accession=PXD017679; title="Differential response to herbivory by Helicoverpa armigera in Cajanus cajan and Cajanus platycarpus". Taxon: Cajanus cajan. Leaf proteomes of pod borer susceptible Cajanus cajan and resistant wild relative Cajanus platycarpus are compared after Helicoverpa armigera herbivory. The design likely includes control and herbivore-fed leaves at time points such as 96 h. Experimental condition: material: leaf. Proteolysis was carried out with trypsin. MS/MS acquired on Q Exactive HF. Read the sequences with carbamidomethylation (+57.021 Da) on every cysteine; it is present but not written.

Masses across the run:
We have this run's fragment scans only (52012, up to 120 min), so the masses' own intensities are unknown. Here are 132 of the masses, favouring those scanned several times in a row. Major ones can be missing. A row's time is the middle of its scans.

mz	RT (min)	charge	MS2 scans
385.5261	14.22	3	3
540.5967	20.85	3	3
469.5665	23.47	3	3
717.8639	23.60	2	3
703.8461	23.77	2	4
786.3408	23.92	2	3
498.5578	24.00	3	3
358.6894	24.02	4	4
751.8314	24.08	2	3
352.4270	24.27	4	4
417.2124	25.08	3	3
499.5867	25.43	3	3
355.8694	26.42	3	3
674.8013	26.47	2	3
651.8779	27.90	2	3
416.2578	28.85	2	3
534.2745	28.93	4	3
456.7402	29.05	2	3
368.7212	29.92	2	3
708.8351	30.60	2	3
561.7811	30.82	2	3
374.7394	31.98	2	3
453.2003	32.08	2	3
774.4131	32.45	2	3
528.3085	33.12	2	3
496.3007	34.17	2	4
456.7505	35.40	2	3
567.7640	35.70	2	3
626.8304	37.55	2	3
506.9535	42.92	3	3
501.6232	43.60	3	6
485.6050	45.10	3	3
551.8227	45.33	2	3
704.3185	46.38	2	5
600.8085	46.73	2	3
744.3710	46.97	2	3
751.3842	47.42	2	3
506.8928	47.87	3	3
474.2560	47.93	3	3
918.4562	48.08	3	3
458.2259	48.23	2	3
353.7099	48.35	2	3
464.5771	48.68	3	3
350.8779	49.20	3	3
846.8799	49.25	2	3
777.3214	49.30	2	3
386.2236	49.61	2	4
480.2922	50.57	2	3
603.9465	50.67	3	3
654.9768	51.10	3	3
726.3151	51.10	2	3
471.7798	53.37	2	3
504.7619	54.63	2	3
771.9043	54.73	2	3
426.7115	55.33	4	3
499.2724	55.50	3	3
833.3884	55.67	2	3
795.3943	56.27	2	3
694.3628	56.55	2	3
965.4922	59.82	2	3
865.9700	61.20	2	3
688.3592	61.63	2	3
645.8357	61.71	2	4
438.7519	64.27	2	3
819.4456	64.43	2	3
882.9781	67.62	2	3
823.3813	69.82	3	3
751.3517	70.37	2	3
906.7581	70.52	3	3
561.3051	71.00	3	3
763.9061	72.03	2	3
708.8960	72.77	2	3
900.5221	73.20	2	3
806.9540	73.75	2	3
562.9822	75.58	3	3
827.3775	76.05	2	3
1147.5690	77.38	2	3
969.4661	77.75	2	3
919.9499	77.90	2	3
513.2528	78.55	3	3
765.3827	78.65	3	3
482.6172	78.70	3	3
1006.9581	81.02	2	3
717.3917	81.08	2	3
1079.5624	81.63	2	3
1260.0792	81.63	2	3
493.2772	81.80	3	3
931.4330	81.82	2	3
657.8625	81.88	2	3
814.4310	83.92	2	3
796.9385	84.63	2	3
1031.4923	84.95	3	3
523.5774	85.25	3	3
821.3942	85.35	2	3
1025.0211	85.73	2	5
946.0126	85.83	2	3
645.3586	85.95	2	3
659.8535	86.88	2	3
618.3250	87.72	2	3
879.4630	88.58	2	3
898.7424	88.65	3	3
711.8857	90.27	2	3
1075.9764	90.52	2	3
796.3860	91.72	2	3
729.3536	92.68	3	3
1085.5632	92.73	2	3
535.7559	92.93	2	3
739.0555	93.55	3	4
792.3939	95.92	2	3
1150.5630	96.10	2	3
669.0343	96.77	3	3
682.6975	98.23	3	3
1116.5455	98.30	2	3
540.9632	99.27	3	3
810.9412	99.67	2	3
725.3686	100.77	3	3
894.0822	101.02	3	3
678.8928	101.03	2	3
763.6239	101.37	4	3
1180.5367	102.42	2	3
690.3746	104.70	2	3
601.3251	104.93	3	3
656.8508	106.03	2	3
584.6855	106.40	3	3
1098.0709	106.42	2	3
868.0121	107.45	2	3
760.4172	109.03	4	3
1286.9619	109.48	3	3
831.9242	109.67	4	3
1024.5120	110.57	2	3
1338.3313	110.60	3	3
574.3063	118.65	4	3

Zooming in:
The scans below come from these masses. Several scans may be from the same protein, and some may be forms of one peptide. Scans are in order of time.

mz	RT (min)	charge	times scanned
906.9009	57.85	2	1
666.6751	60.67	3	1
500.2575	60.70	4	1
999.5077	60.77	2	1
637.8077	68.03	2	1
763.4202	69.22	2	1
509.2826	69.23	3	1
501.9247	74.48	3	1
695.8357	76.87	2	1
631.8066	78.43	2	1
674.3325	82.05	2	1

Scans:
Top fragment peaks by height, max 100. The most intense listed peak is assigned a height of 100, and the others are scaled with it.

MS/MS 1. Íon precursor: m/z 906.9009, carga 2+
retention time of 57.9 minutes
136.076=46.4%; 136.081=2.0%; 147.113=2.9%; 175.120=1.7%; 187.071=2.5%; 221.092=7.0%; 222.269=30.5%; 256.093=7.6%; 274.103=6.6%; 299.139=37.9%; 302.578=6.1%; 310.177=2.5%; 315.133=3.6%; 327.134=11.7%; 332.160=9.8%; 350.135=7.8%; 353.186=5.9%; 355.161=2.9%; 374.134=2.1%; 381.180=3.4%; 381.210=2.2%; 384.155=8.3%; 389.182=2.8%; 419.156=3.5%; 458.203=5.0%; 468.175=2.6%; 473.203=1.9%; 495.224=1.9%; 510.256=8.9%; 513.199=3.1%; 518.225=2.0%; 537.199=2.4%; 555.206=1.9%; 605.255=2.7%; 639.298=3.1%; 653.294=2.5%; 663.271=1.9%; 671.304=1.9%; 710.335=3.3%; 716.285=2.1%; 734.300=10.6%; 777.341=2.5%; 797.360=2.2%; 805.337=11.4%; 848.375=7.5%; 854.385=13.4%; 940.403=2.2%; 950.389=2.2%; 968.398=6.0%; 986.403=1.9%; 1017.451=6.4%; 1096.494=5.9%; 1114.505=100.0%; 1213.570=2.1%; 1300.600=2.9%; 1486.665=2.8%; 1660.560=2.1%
Annotated peaks: 147.113 = y1, 310.177 = y2, 381.210 = y3, 510.256 = y4, 639.298 = y5, 710.335 = y6, 797.360 = y7, 854.385 = y8, 1017.451 = y9, 1114.505 = y10, 1213.570 = y11, 1300.600 = y12, 1486.665 = y14, 327.134 = b2, 384.155 = b3, 513.199 = b4, 1096.494 = y10-H2O, 299.139 = a2, 187.071 = int. GE, 221.092 = int. YG, 256.093 = int. GES-H2O, 274.103 = int. GES, 350.135 = int. YGE, 605.255 = int. PYGSAE, 136.076 = imm(Y)
Sequences that fit:
1. YYGESVPYGSAEEAYK, 99%
Source protein: Lysosomal Pro-X carboxypeptidase (KK1_024967, A0A151SED4)

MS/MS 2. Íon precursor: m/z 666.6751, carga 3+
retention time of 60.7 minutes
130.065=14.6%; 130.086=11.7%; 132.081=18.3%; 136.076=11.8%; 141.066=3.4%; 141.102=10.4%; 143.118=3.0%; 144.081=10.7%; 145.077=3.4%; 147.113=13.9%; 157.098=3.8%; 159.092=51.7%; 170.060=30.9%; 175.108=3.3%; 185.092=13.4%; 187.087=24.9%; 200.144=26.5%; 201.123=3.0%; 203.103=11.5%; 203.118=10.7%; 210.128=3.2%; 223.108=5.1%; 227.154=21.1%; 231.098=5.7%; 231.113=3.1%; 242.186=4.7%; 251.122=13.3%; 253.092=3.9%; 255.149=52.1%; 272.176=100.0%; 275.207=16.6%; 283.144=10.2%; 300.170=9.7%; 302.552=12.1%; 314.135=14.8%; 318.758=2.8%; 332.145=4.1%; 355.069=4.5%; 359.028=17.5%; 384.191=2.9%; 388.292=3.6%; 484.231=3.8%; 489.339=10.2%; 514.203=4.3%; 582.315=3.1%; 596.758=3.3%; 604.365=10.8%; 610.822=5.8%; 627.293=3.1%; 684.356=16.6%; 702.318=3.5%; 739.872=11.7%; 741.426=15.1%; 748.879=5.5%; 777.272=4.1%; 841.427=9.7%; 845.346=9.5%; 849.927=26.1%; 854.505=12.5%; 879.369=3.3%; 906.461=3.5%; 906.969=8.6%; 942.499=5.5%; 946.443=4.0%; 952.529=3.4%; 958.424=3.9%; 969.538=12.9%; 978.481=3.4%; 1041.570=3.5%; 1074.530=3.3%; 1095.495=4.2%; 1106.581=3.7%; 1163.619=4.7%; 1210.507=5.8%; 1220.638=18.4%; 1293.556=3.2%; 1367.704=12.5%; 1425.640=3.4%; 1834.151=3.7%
Annotated peaks: 147.113 = y1, 275.207 = y2, 388.292 = y3, 489.339 = y4, 604.365 = y5, 741.426 = y6, 854.505 = y7, 969.538 = y8, 1163.619 = y10, 582.315 = y10(2+), 1220.638 = y11, 610.822 = y11(2+), 1367.704 = y12, 684.356 = y12(2+), 748.879 = y13(2+), 849.927 = y15(2+), 906.461 = y16(2+), 300.170 = b2, 130.086 = y1-NH3, 739.872 = y13-H2O(2+), 272.176 = a2, 175.108 = int. TT-CO, 185.092 = int. TT-H2O, 203.103 = int. TT, 231.098 = int. TE, 242.186 = int. LK, 253.092 = int. HD, 314.135 = int. TTE-H2O, 332.145 = int. TTE, 159.092 = imm(W)
Sequences that fit:
1. WITTEFGGHDIHDTLKK, 99%
Source protein: Lysosomal Pro-X carboxypeptidase (KK1_024967, A0A151SED4)

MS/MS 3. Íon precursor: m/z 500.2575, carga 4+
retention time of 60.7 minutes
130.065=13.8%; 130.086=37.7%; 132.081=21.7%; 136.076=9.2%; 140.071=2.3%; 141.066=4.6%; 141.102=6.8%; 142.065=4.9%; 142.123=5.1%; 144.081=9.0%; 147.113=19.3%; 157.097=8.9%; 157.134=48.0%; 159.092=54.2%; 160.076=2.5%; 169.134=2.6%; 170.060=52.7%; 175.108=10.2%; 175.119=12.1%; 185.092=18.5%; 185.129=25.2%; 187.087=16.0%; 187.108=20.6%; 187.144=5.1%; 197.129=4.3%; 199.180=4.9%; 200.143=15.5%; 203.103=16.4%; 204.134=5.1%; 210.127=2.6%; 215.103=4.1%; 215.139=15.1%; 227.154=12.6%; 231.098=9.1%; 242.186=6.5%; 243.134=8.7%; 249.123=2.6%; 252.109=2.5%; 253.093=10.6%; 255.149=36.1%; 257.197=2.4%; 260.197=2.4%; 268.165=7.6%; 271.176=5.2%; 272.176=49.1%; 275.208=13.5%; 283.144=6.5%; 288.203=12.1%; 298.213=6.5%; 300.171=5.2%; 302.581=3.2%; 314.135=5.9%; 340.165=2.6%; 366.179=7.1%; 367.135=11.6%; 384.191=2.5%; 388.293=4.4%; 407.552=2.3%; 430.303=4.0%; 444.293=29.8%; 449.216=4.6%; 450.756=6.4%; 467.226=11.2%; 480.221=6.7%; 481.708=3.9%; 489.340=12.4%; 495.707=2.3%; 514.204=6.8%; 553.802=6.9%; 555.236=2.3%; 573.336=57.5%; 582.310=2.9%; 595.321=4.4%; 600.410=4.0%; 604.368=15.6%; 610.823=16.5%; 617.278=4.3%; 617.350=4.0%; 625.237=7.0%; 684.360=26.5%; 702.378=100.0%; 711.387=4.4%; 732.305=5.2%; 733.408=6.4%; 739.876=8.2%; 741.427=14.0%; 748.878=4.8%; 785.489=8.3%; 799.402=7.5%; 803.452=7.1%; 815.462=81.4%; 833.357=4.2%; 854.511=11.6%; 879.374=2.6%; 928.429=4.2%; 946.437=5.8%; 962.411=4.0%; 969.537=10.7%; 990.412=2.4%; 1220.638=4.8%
Same neutral mass as scan 2, at another charge and at about the same time. Recurring here: that scan's y6, y7, y8, y10(2+), y11, y11(2+), y12(2+) and y13(2+).
Annotated peaks: 147.113 = y1, 275.208 = y2, 388.293 = y3, 489.340 = y4, 604.368 = y5, 741.427 = y6, 854.511 = y7, 969.537 = y8, 553.802 = y9(2+), 582.310 = y10(2+), 1220.638 = y11, 610.823 = y11(2+), 407.552 = y11(3+), 684.360 = y12(2+), 748.878 = y13(2+), 799.402 = y14(2+), 300.171 = b2, 130.086 = y1-NH3, 257.197 = y2-H2O, 739.876 = y13-H2O(2+), 272.176 = a2, 252.109 = int. GGH, 366.179 = int. HDI, 367.135 = int. GGHD, 467.226 = int. IHDT, 159.092 = imm(W)
Sequences that fit:
1. WITTEFGGHDIHDTLKK, 99%
Source protein: Lysosomal Pro-X carboxypeptidase (KK1_024967, A0A151SED4)

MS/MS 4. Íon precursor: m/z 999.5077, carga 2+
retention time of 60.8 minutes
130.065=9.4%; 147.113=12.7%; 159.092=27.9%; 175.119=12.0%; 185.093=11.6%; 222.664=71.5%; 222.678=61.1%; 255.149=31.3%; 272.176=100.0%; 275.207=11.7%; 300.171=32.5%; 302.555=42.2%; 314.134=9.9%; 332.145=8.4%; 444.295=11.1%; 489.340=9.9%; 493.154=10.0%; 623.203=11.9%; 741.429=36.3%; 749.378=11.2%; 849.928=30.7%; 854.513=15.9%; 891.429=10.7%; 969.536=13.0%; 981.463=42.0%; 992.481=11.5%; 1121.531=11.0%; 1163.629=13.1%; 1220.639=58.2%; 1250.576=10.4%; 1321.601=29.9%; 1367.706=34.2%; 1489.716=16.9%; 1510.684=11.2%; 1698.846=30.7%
The same neutral mass as scan 3, at another charge and at about the same time. Shared peaks include that scan's b2, y1, y2, y4, y6, y7, y8 and y11.
Annotated peaks: 147.113 = y1, 275.207 = y2, 489.340 = y4, 741.429 = y6, 854.513 = y7, 969.536 = y8, 1163.629 = y10, 1220.639 = y11, 1367.706 = y12, 1698.846 = y15, 849.928 = y15(2+), 300.171 = b2, 272.176 = a2, 314.134 = int. TTE-H2O, 332.145 = int. TTE, 159.092 = imm(W)
Sequences that fit:
1. WITTEFGGHDIHDTLKK, 99%
Source protein: Lysosomal Pro-X carboxypeptidase (KK1_024967, A0A151SED4)

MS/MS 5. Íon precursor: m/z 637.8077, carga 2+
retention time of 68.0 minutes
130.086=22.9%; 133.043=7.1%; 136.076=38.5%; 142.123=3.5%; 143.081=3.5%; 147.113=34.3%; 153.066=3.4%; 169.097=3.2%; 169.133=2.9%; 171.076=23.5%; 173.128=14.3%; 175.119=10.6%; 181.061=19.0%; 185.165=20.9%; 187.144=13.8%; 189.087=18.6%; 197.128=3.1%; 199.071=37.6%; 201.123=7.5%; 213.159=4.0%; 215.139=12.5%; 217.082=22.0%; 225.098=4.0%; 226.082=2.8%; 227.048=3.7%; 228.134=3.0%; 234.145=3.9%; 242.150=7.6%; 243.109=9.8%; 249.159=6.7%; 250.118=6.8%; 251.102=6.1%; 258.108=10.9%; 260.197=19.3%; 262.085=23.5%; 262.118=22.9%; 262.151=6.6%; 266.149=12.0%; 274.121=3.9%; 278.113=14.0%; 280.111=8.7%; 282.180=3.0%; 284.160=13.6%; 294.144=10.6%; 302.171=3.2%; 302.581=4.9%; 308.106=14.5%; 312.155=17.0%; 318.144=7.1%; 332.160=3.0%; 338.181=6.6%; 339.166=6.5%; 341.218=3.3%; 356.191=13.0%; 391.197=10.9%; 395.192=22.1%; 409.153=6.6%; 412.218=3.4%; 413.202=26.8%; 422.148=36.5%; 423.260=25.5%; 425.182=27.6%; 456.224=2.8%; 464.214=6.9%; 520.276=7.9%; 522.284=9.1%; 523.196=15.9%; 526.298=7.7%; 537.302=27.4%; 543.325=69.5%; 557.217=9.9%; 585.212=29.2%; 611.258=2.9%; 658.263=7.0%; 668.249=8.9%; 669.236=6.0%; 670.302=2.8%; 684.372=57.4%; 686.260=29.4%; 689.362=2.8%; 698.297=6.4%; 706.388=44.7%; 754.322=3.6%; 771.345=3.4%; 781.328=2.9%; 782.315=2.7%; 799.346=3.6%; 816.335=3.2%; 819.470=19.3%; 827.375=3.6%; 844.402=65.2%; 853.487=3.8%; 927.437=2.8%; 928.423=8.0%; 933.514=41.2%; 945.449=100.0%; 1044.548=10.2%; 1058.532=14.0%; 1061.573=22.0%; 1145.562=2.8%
Annotated peaks: 147.113 = y1, 260.197 = y2, 423.260 = y3, 537.302 = y4, 684.372 = y5, 844.402 = y6, 945.449 = y7, 1058.532 = y8, 1145.562 = y9, 217.082 = b2, 130.086 = y1-NH3, 520.276 = y4-NH3, 827.375 = y6-NH3, 927.437 = y7-H2O, 928.423 = y7-NH3, 199.071 = b2-H2O, 312.155 = b3-H2O, 413.202 = b4-H2O, 189.087 = a2, 302.171 = a3, 391.197 = int. NYI, 409.153 = int. TCF, 422.148 = int. CFN, 425.182 = int. FNY, 523.196 = int. TCFN, 585.212 = int. CFNY, 133.043 = imm(C(cam)), 136.076 = imm(Y)
Sequences that fit:
1. ESITCFNYIK, 99%
Source protein: Lysosomal Pro-X carboxypeptidase (KK1_024967, A0A151SED4)
Likely co-fragmented peptide: VIQNLYPALSR (2+), giving 175.119 = y1, 213.159 = b2, 262.151 = y2, 341.218 = b3, 543.325 = y5, 706.388 = y6, 819.470 = y7, 933.514 = y8, 1061.573 = y9

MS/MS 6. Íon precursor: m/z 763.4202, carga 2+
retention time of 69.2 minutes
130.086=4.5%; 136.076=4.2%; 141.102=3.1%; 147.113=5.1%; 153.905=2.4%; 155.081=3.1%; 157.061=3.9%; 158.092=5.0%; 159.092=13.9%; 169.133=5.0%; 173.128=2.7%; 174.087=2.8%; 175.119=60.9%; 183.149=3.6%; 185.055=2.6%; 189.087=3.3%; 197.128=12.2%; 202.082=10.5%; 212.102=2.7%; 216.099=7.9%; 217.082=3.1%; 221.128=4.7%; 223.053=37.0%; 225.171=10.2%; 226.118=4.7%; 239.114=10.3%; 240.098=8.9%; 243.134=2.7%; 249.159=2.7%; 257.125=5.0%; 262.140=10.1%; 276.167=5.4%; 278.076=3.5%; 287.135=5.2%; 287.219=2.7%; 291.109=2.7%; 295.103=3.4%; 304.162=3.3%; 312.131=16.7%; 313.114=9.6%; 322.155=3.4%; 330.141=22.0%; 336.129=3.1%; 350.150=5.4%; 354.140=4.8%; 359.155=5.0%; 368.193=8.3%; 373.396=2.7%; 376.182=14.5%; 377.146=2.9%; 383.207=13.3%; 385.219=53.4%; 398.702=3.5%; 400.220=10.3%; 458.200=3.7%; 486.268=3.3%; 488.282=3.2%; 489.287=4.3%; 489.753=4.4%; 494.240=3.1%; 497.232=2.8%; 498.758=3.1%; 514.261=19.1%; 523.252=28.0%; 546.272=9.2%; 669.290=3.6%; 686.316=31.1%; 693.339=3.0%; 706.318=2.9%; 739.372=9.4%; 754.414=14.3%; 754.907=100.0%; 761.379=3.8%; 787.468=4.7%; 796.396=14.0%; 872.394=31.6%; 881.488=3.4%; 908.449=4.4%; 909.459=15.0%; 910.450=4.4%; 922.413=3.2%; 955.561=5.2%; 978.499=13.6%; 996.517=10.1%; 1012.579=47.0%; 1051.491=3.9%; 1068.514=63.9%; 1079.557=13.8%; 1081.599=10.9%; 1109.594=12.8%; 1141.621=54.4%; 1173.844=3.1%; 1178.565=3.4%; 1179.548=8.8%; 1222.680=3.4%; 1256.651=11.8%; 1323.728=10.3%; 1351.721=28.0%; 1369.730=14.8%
Annotated peaks: 175.119 = y1, 304.162 = y2, 787.468 = y7, 955.561 = y9, 1012.579 = y10, 1141.621 = y11, 1256.651 = y12, 1369.730 = y13, 385.219 = b3, 514.261 = b4, 739.372 = b7, 796.396 = b8, 398.702 = b8(2+), 996.517 = b10, 498.758 = b10(2+), 1109.594 = b11, 1222.680 = b12, 1351.721 = b13, 158.092 = y1-NH3, 287.135 = y2-NH3, 400.220 = y3-NH3, 368.193 = b3-NH3, 497.232 = b4-NH3, 978.499 = b10-H2O, 489.753 = b10-H2O(2+), 486.268 = a4, 1081.599 = a11, 1323.728 = a13, 754.414 = p-H2O(2+), 754.907 = p-NH3(2+), 155.081 = int. GP, 226.118 = int. GPA, 243.134 = int. LE
Sequences that fit:
1. RIDEGPAGISILER, 99%
Source protein: Lysosomal Pro-X carboxypeptidase (KK1_024967, A0A151SED4)
Likely co-fragmented peptide: NSQQPVWYFNDK (2+), giving 147.113 = y1, 202.082 = b2, 262.140 = y2, 330.141 = b3, 376.182 = y3, 458.200 = b4, 523.252 = y4, 686.316 = y5, 872.394 = y6, 1068.514 = y8

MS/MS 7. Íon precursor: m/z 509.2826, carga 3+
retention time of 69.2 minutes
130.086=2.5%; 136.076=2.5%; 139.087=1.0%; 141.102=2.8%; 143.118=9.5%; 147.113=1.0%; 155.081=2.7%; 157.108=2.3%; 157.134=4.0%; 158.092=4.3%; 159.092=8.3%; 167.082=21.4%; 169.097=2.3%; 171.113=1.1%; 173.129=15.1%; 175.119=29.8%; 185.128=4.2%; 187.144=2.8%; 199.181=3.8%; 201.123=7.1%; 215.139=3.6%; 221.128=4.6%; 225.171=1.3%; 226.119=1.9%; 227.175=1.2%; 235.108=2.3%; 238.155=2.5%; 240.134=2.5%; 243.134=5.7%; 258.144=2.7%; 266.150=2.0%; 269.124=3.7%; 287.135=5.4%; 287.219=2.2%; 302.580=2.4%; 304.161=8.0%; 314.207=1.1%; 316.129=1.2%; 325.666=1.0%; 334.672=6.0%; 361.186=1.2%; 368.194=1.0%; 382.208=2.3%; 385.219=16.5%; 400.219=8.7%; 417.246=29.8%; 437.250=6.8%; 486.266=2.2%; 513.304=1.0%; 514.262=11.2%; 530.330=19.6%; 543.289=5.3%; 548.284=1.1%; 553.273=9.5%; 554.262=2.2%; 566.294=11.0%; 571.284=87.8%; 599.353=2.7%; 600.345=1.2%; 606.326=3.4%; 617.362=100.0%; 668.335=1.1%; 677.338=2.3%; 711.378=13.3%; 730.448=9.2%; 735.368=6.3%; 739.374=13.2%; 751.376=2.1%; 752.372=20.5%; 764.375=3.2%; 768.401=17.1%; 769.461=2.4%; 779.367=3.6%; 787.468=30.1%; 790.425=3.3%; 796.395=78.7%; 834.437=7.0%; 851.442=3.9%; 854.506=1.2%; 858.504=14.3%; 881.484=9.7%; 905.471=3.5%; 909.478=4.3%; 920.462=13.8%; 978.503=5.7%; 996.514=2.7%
Same neutral mass as scan 6, at another charge and at about the same time. The peaks in common include that scan's b3, b4, b7, b8, b10, y1, y2 and y7.
Annotated peaks: 175.119 = y1, 304.161 = y2, 417.246 = y3, 530.330 = y4, 617.362 = y5, 730.448 = y6, 787.468 = y7, 858.504 = y8, 385.219 = b3, 514.262 = b4, 571.284 = b5, 668.335 = b6, 334.672 = b6(2+), 739.374 = b7, 796.395 = b8, 909.478 = b9, 996.514 = b10, 157.108 = y1-H2O, 158.092 = y1-NH3, 287.135 = y2-NH3, 400.219 = y3-NH3, 513.304 = y4-NH3, 599.353 = y5-H2O, 769.461 = y7-H2O, 368.194 = b3-NH3, 553.273 = b5-H2O, 554.262 = b5-NH3, 325.666 = b6-H2O(2+), 361.186 = b7-H2O(2+), 779.367 = b8-NH3, 978.503 = b10-H2O, 486.266 = a4, 543.289 = a5, 711.378 = a7, 768.401 = a8, 881.484 = a9, 141.102 = int. PA-CO, 143.118 = int. GI-CO, 155.081 = int. GP, 169.097 = int. PA, 171.113 = int. GI, 173.129 = int. IS-CO, 199.181 = int. IL-CO, 201.123 = int. IS, 215.139 = int. LE-CO, 226.119 = int. GPA, 227.175 = int. IL, 240.134 = int. GIS-H2O, 243.134 = int. LE, 258.144 = int. GIS, 314.207 = int. ISI
Sequences that fit:
1. RIDEGPAGISILER, 99%
Source protein: Lysosomal Pro-X carboxypeptidase (KK1_024967, A0A151SED4)

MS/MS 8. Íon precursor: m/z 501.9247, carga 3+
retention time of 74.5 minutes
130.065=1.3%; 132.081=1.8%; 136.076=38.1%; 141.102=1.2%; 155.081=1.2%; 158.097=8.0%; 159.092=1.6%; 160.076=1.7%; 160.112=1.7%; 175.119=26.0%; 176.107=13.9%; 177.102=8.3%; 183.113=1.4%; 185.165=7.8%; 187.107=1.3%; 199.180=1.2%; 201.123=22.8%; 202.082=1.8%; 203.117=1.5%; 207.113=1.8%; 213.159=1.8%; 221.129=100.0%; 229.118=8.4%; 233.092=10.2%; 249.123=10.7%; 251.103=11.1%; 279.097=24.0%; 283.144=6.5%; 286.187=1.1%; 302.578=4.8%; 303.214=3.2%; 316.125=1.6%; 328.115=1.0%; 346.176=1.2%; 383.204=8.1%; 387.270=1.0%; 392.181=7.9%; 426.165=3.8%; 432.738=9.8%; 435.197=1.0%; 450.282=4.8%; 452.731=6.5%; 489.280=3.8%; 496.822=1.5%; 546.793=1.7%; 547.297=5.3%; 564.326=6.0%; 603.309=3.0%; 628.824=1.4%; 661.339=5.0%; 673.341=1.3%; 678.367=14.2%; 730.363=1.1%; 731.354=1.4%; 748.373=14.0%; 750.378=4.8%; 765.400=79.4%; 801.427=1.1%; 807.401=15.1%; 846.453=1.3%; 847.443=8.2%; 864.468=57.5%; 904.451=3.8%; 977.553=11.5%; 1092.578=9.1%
Annotated peaks: 175.119 = y1, 303.214 = y2, 450.282 = y3, 564.326 = y4, 678.367 = y5, 765.400 = y6, 383.204 = y6(2+), 864.468 = y7, 432.738 = y7(2+), 977.553 = y8, 489.280 = y8(2+), 1092.578 = y9, 546.793 = y9(2+), 249.123 = b2, 286.187 = y2-NH3, 547.297 = y4-NH3, 661.339 = y5-NH3, 748.373 = y6-NH3, 846.453 = y7-H2O, 847.443 = y7-NH3, 221.129 = a2, 185.165 = int. IV-CO, 187.107 = int. VS, 201.123 = int. DI-CO, 202.082 = int. SN, 213.159 = int. IV, 229.118 = int. DI, 251.103 = int. YD-CO, 279.097 = int. YD, 316.125 = int. SNN, 392.181 = int. YDI, 426.165 = int. FYD, 136.076 = imm(Y)
Sequences that fit:
1. TFYDIVSNNFKR, 99%
Source protein: Lysosomal Pro-X carboxypeptidase (KK1_024967, A0A151SED4)

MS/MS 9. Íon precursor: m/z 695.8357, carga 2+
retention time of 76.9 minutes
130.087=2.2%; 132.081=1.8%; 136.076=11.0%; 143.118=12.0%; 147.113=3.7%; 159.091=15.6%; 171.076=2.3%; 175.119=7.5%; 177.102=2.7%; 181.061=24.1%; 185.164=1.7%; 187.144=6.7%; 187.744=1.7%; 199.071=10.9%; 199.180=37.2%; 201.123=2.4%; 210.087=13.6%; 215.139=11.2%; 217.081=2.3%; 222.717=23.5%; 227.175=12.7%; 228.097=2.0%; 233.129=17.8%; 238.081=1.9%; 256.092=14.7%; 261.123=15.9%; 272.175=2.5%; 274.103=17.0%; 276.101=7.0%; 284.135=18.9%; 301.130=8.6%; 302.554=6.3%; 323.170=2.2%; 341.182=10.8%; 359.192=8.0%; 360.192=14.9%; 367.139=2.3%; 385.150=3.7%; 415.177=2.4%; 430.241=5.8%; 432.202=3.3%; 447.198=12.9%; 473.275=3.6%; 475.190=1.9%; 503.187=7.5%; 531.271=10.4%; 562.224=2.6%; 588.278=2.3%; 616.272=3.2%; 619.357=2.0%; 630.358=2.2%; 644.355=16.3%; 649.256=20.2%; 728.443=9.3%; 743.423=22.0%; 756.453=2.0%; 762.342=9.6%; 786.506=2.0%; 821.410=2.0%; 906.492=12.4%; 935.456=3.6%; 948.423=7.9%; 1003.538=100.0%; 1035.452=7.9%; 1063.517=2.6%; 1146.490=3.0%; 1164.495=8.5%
Annotated peaks: 284.135 = y2, 447.198 = y3, 562.224 = y4, 649.256 = y5, 762.342 = y6, 948.423 = y7, 1035.452 = y8, 1164.495 = y9, 227.175 = b2, 1146.490 = y9-H2O, 199.180 = a2, 503.187 = int. SDYH, 136.076 = imm(Y), 159.091 = imm(W)
Sequences that fit:
1. LIESWISDYHQ, 99%
Source protein: Lysosomal Pro-X carboxypeptidase (KK1_024967, A0A151SED4)

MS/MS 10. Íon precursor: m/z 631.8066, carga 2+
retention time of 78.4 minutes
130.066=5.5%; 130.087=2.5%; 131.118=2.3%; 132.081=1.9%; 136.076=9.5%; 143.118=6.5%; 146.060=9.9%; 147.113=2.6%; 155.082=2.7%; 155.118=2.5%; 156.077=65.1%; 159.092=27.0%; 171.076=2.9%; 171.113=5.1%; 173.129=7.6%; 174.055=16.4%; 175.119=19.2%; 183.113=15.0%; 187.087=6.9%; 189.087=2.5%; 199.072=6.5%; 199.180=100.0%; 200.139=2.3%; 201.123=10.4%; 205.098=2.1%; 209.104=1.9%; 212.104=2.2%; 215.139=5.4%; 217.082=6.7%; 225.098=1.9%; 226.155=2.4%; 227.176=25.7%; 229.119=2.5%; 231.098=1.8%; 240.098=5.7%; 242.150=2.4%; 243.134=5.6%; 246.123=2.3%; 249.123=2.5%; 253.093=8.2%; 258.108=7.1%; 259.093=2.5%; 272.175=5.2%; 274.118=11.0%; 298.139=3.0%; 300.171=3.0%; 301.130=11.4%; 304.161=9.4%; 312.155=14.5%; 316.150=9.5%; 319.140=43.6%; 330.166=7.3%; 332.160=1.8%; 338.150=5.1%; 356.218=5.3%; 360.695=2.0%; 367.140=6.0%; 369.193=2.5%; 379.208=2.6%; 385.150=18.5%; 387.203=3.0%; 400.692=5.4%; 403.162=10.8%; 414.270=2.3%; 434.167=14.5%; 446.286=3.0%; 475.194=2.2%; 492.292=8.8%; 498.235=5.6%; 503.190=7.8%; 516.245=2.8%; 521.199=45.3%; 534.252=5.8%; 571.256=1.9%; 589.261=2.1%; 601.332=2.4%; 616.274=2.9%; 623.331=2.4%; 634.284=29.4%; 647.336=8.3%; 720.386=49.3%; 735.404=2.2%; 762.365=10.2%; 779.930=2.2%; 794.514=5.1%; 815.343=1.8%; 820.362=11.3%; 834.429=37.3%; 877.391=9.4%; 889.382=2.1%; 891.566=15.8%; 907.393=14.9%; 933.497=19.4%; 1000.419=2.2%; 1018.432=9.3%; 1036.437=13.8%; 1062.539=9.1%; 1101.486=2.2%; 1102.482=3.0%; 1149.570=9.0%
Compared with scan 9, the neutral mass is about 128.06 Da lighter. Shared peaks include scan 9's b2. Moved by the same mass: scan 9's y2 to 156.077 (y1 here), y3 to 319.140 (y2 here), y4 to 434.167 (y3 here), y5 to 521.199 (y4 here), y6 to 634.284 (y5 here).
Annotated peaks: 156.077 = y1, 319.140 = y2, 434.167 = y3, 521.199 = y4, 634.284 = y5, 820.362 = y6, 907.393 = y7, 1036.437 = y8, 227.176 = b2, 356.218 = b3, 301.130 = y2-H2O, 503.190 = y4-H2O, 616.274 = y5-H2O, 889.382 = y7-H2O, 1018.432 = y8-H2O, 199.180 = a2, 173.129 = int. IS-CO, 183.113 = int. IS-H2O, 189.087 = int. ES-CO, 199.072 = int. ES-H2O, 201.123 = int. IS, 215.139 = int. IE-CO, 217.082 = int. ES, 243.134 = int. IE, 246.123 = int. SW-CO, 272.175 = int. WI-CO, 274.118 = int. SW, 298.139 = int. ISD-H2O, 300.171 = int. WI, 312.155 = int. IES-H2O, 316.150 = int. ISD, 330.166 = int. IES, 369.193 = int. SWI-H2O, 385.150 = int. ESW-H2O, 387.203 = int. SWI, 403.162 = int. ESW, 516.245 = int. IESW, 136.076 = imm(Y), 159.092 = imm(W)
Sequences that fit:
1. LIESWISDYH, 99%
Source protein: Lysosomal Pro-X carboxypeptidase (KK1_024967, A0A151SED4)

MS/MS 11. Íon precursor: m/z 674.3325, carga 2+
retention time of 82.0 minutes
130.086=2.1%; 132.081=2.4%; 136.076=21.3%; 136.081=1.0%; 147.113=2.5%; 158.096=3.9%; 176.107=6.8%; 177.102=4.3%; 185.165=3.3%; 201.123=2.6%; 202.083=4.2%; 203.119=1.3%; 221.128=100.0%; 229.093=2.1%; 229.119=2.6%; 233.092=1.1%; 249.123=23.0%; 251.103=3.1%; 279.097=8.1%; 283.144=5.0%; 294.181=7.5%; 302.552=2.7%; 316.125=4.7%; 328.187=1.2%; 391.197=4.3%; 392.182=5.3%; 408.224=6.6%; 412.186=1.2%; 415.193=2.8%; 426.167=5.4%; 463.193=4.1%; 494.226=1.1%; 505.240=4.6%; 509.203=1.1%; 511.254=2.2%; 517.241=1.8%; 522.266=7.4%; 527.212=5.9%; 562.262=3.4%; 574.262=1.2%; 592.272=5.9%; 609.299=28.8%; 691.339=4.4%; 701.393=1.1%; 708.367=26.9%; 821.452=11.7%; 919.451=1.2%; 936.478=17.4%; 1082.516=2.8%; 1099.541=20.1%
Relative to scan 8, the neutral mass is about 156.10 Da lighter. Shared peaks include scan 8's b2. Shifted by that mass: that scan's y2 to 147.113 (y1 here), y3 to 294.181 (y2 here), y4 to 408.224 (y3 here), y5 to 522.266 (y4 here), y6 to 609.299 (y5 here).
Annotated peaks: 147.113 = y1, 294.181 = y2, 408.224 = y3, 522.266 = y4, 609.299 = y5, 708.367 = y6, 821.452 = y7, 936.478 = y8, 1099.541 = y9, 249.123 = b2, 412.186 = b3, 527.212 = b4, 130.086 = y1-NH3, 391.197 = y3-NH3, 505.240 = y4-NH3, 592.272 = y5-NH3, 691.339 = y6-NH3, 919.451 = y8-NH3, 1082.516 = y9-NH3, 509.203 = b4-H2O, 221.128 = a2, 201.123 = int. DI-CO, 202.083 = int. SN, 229.093 = int. NN, 229.119 = int. DI, 251.103 = int. YD-CO, 279.097 = int. YD, 316.125 = int. SNN, 328.187 = int. DIV, 392.182 = int. YDI, 415.193 = int. VSNN, 426.167 = int. FYD, 463.193 = int. SNNF, 136.076 = imm(Y)
Sequences that fit:
1. TFYDIVSNNFK, 99%
Source protein: Lysosomal Pro-X carboxypeptidase (KK1_024967, A0A151SED4)

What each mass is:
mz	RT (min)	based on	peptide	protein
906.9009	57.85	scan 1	YYGESVPYGSAEEAYK	Lysosomal Pro-X carboxypeptidase (A0A151SED4)
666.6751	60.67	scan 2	WITTEFGGHDIHDTLKK	Lysosomal Pro-X carboxypeptidase (A0A151SED4)
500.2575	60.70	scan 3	WITTEFGGHDIHDTLKK	Lysosomal Pro-X carboxypeptidase (A0A151SED4)
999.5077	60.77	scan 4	WITTEFGGHDIHDTLKK	Lysosomal Pro-X carboxypeptidase (A0A151SED4)
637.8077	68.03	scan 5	ESITCFNYIK	Lysosomal Pro-X carboxypeptidase (A0A151SED4)
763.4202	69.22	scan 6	RIDEGPAGISILER	Lysosomal Pro-X carboxypeptidase (A0A151SED4)
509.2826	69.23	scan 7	RIDEGPAGISILER	Lysosomal Pro-X carboxypeptidase (A0A151SED4)
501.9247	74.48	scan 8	TFYDIVSNNFKR	Lysosomal Pro-X carboxypeptidase (A0A151SED4)
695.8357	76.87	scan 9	LIESWISDYHQ	Lysosomal Pro-X carboxypeptidase (A0A151SED4)
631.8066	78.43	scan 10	LIESWISDYH	Lysosomal Pro-X carboxypeptidase (A0A151SED4)
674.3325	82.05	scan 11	TFYDIVSNNFK	Lysosomal Pro-X carboxypeptidase (A0A151SED4)

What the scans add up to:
- Scans 1, 2, 3, 4, 5, 6, 7, 8, 9, 10 and 11: 8 peptides of Lysosomal Pro-X carboxypeptidase (KK1_024967, A0A151SED4). These scans cover residues 9-24, 103-124, 196-209, 286-302 and 365-375 of its 383 residues.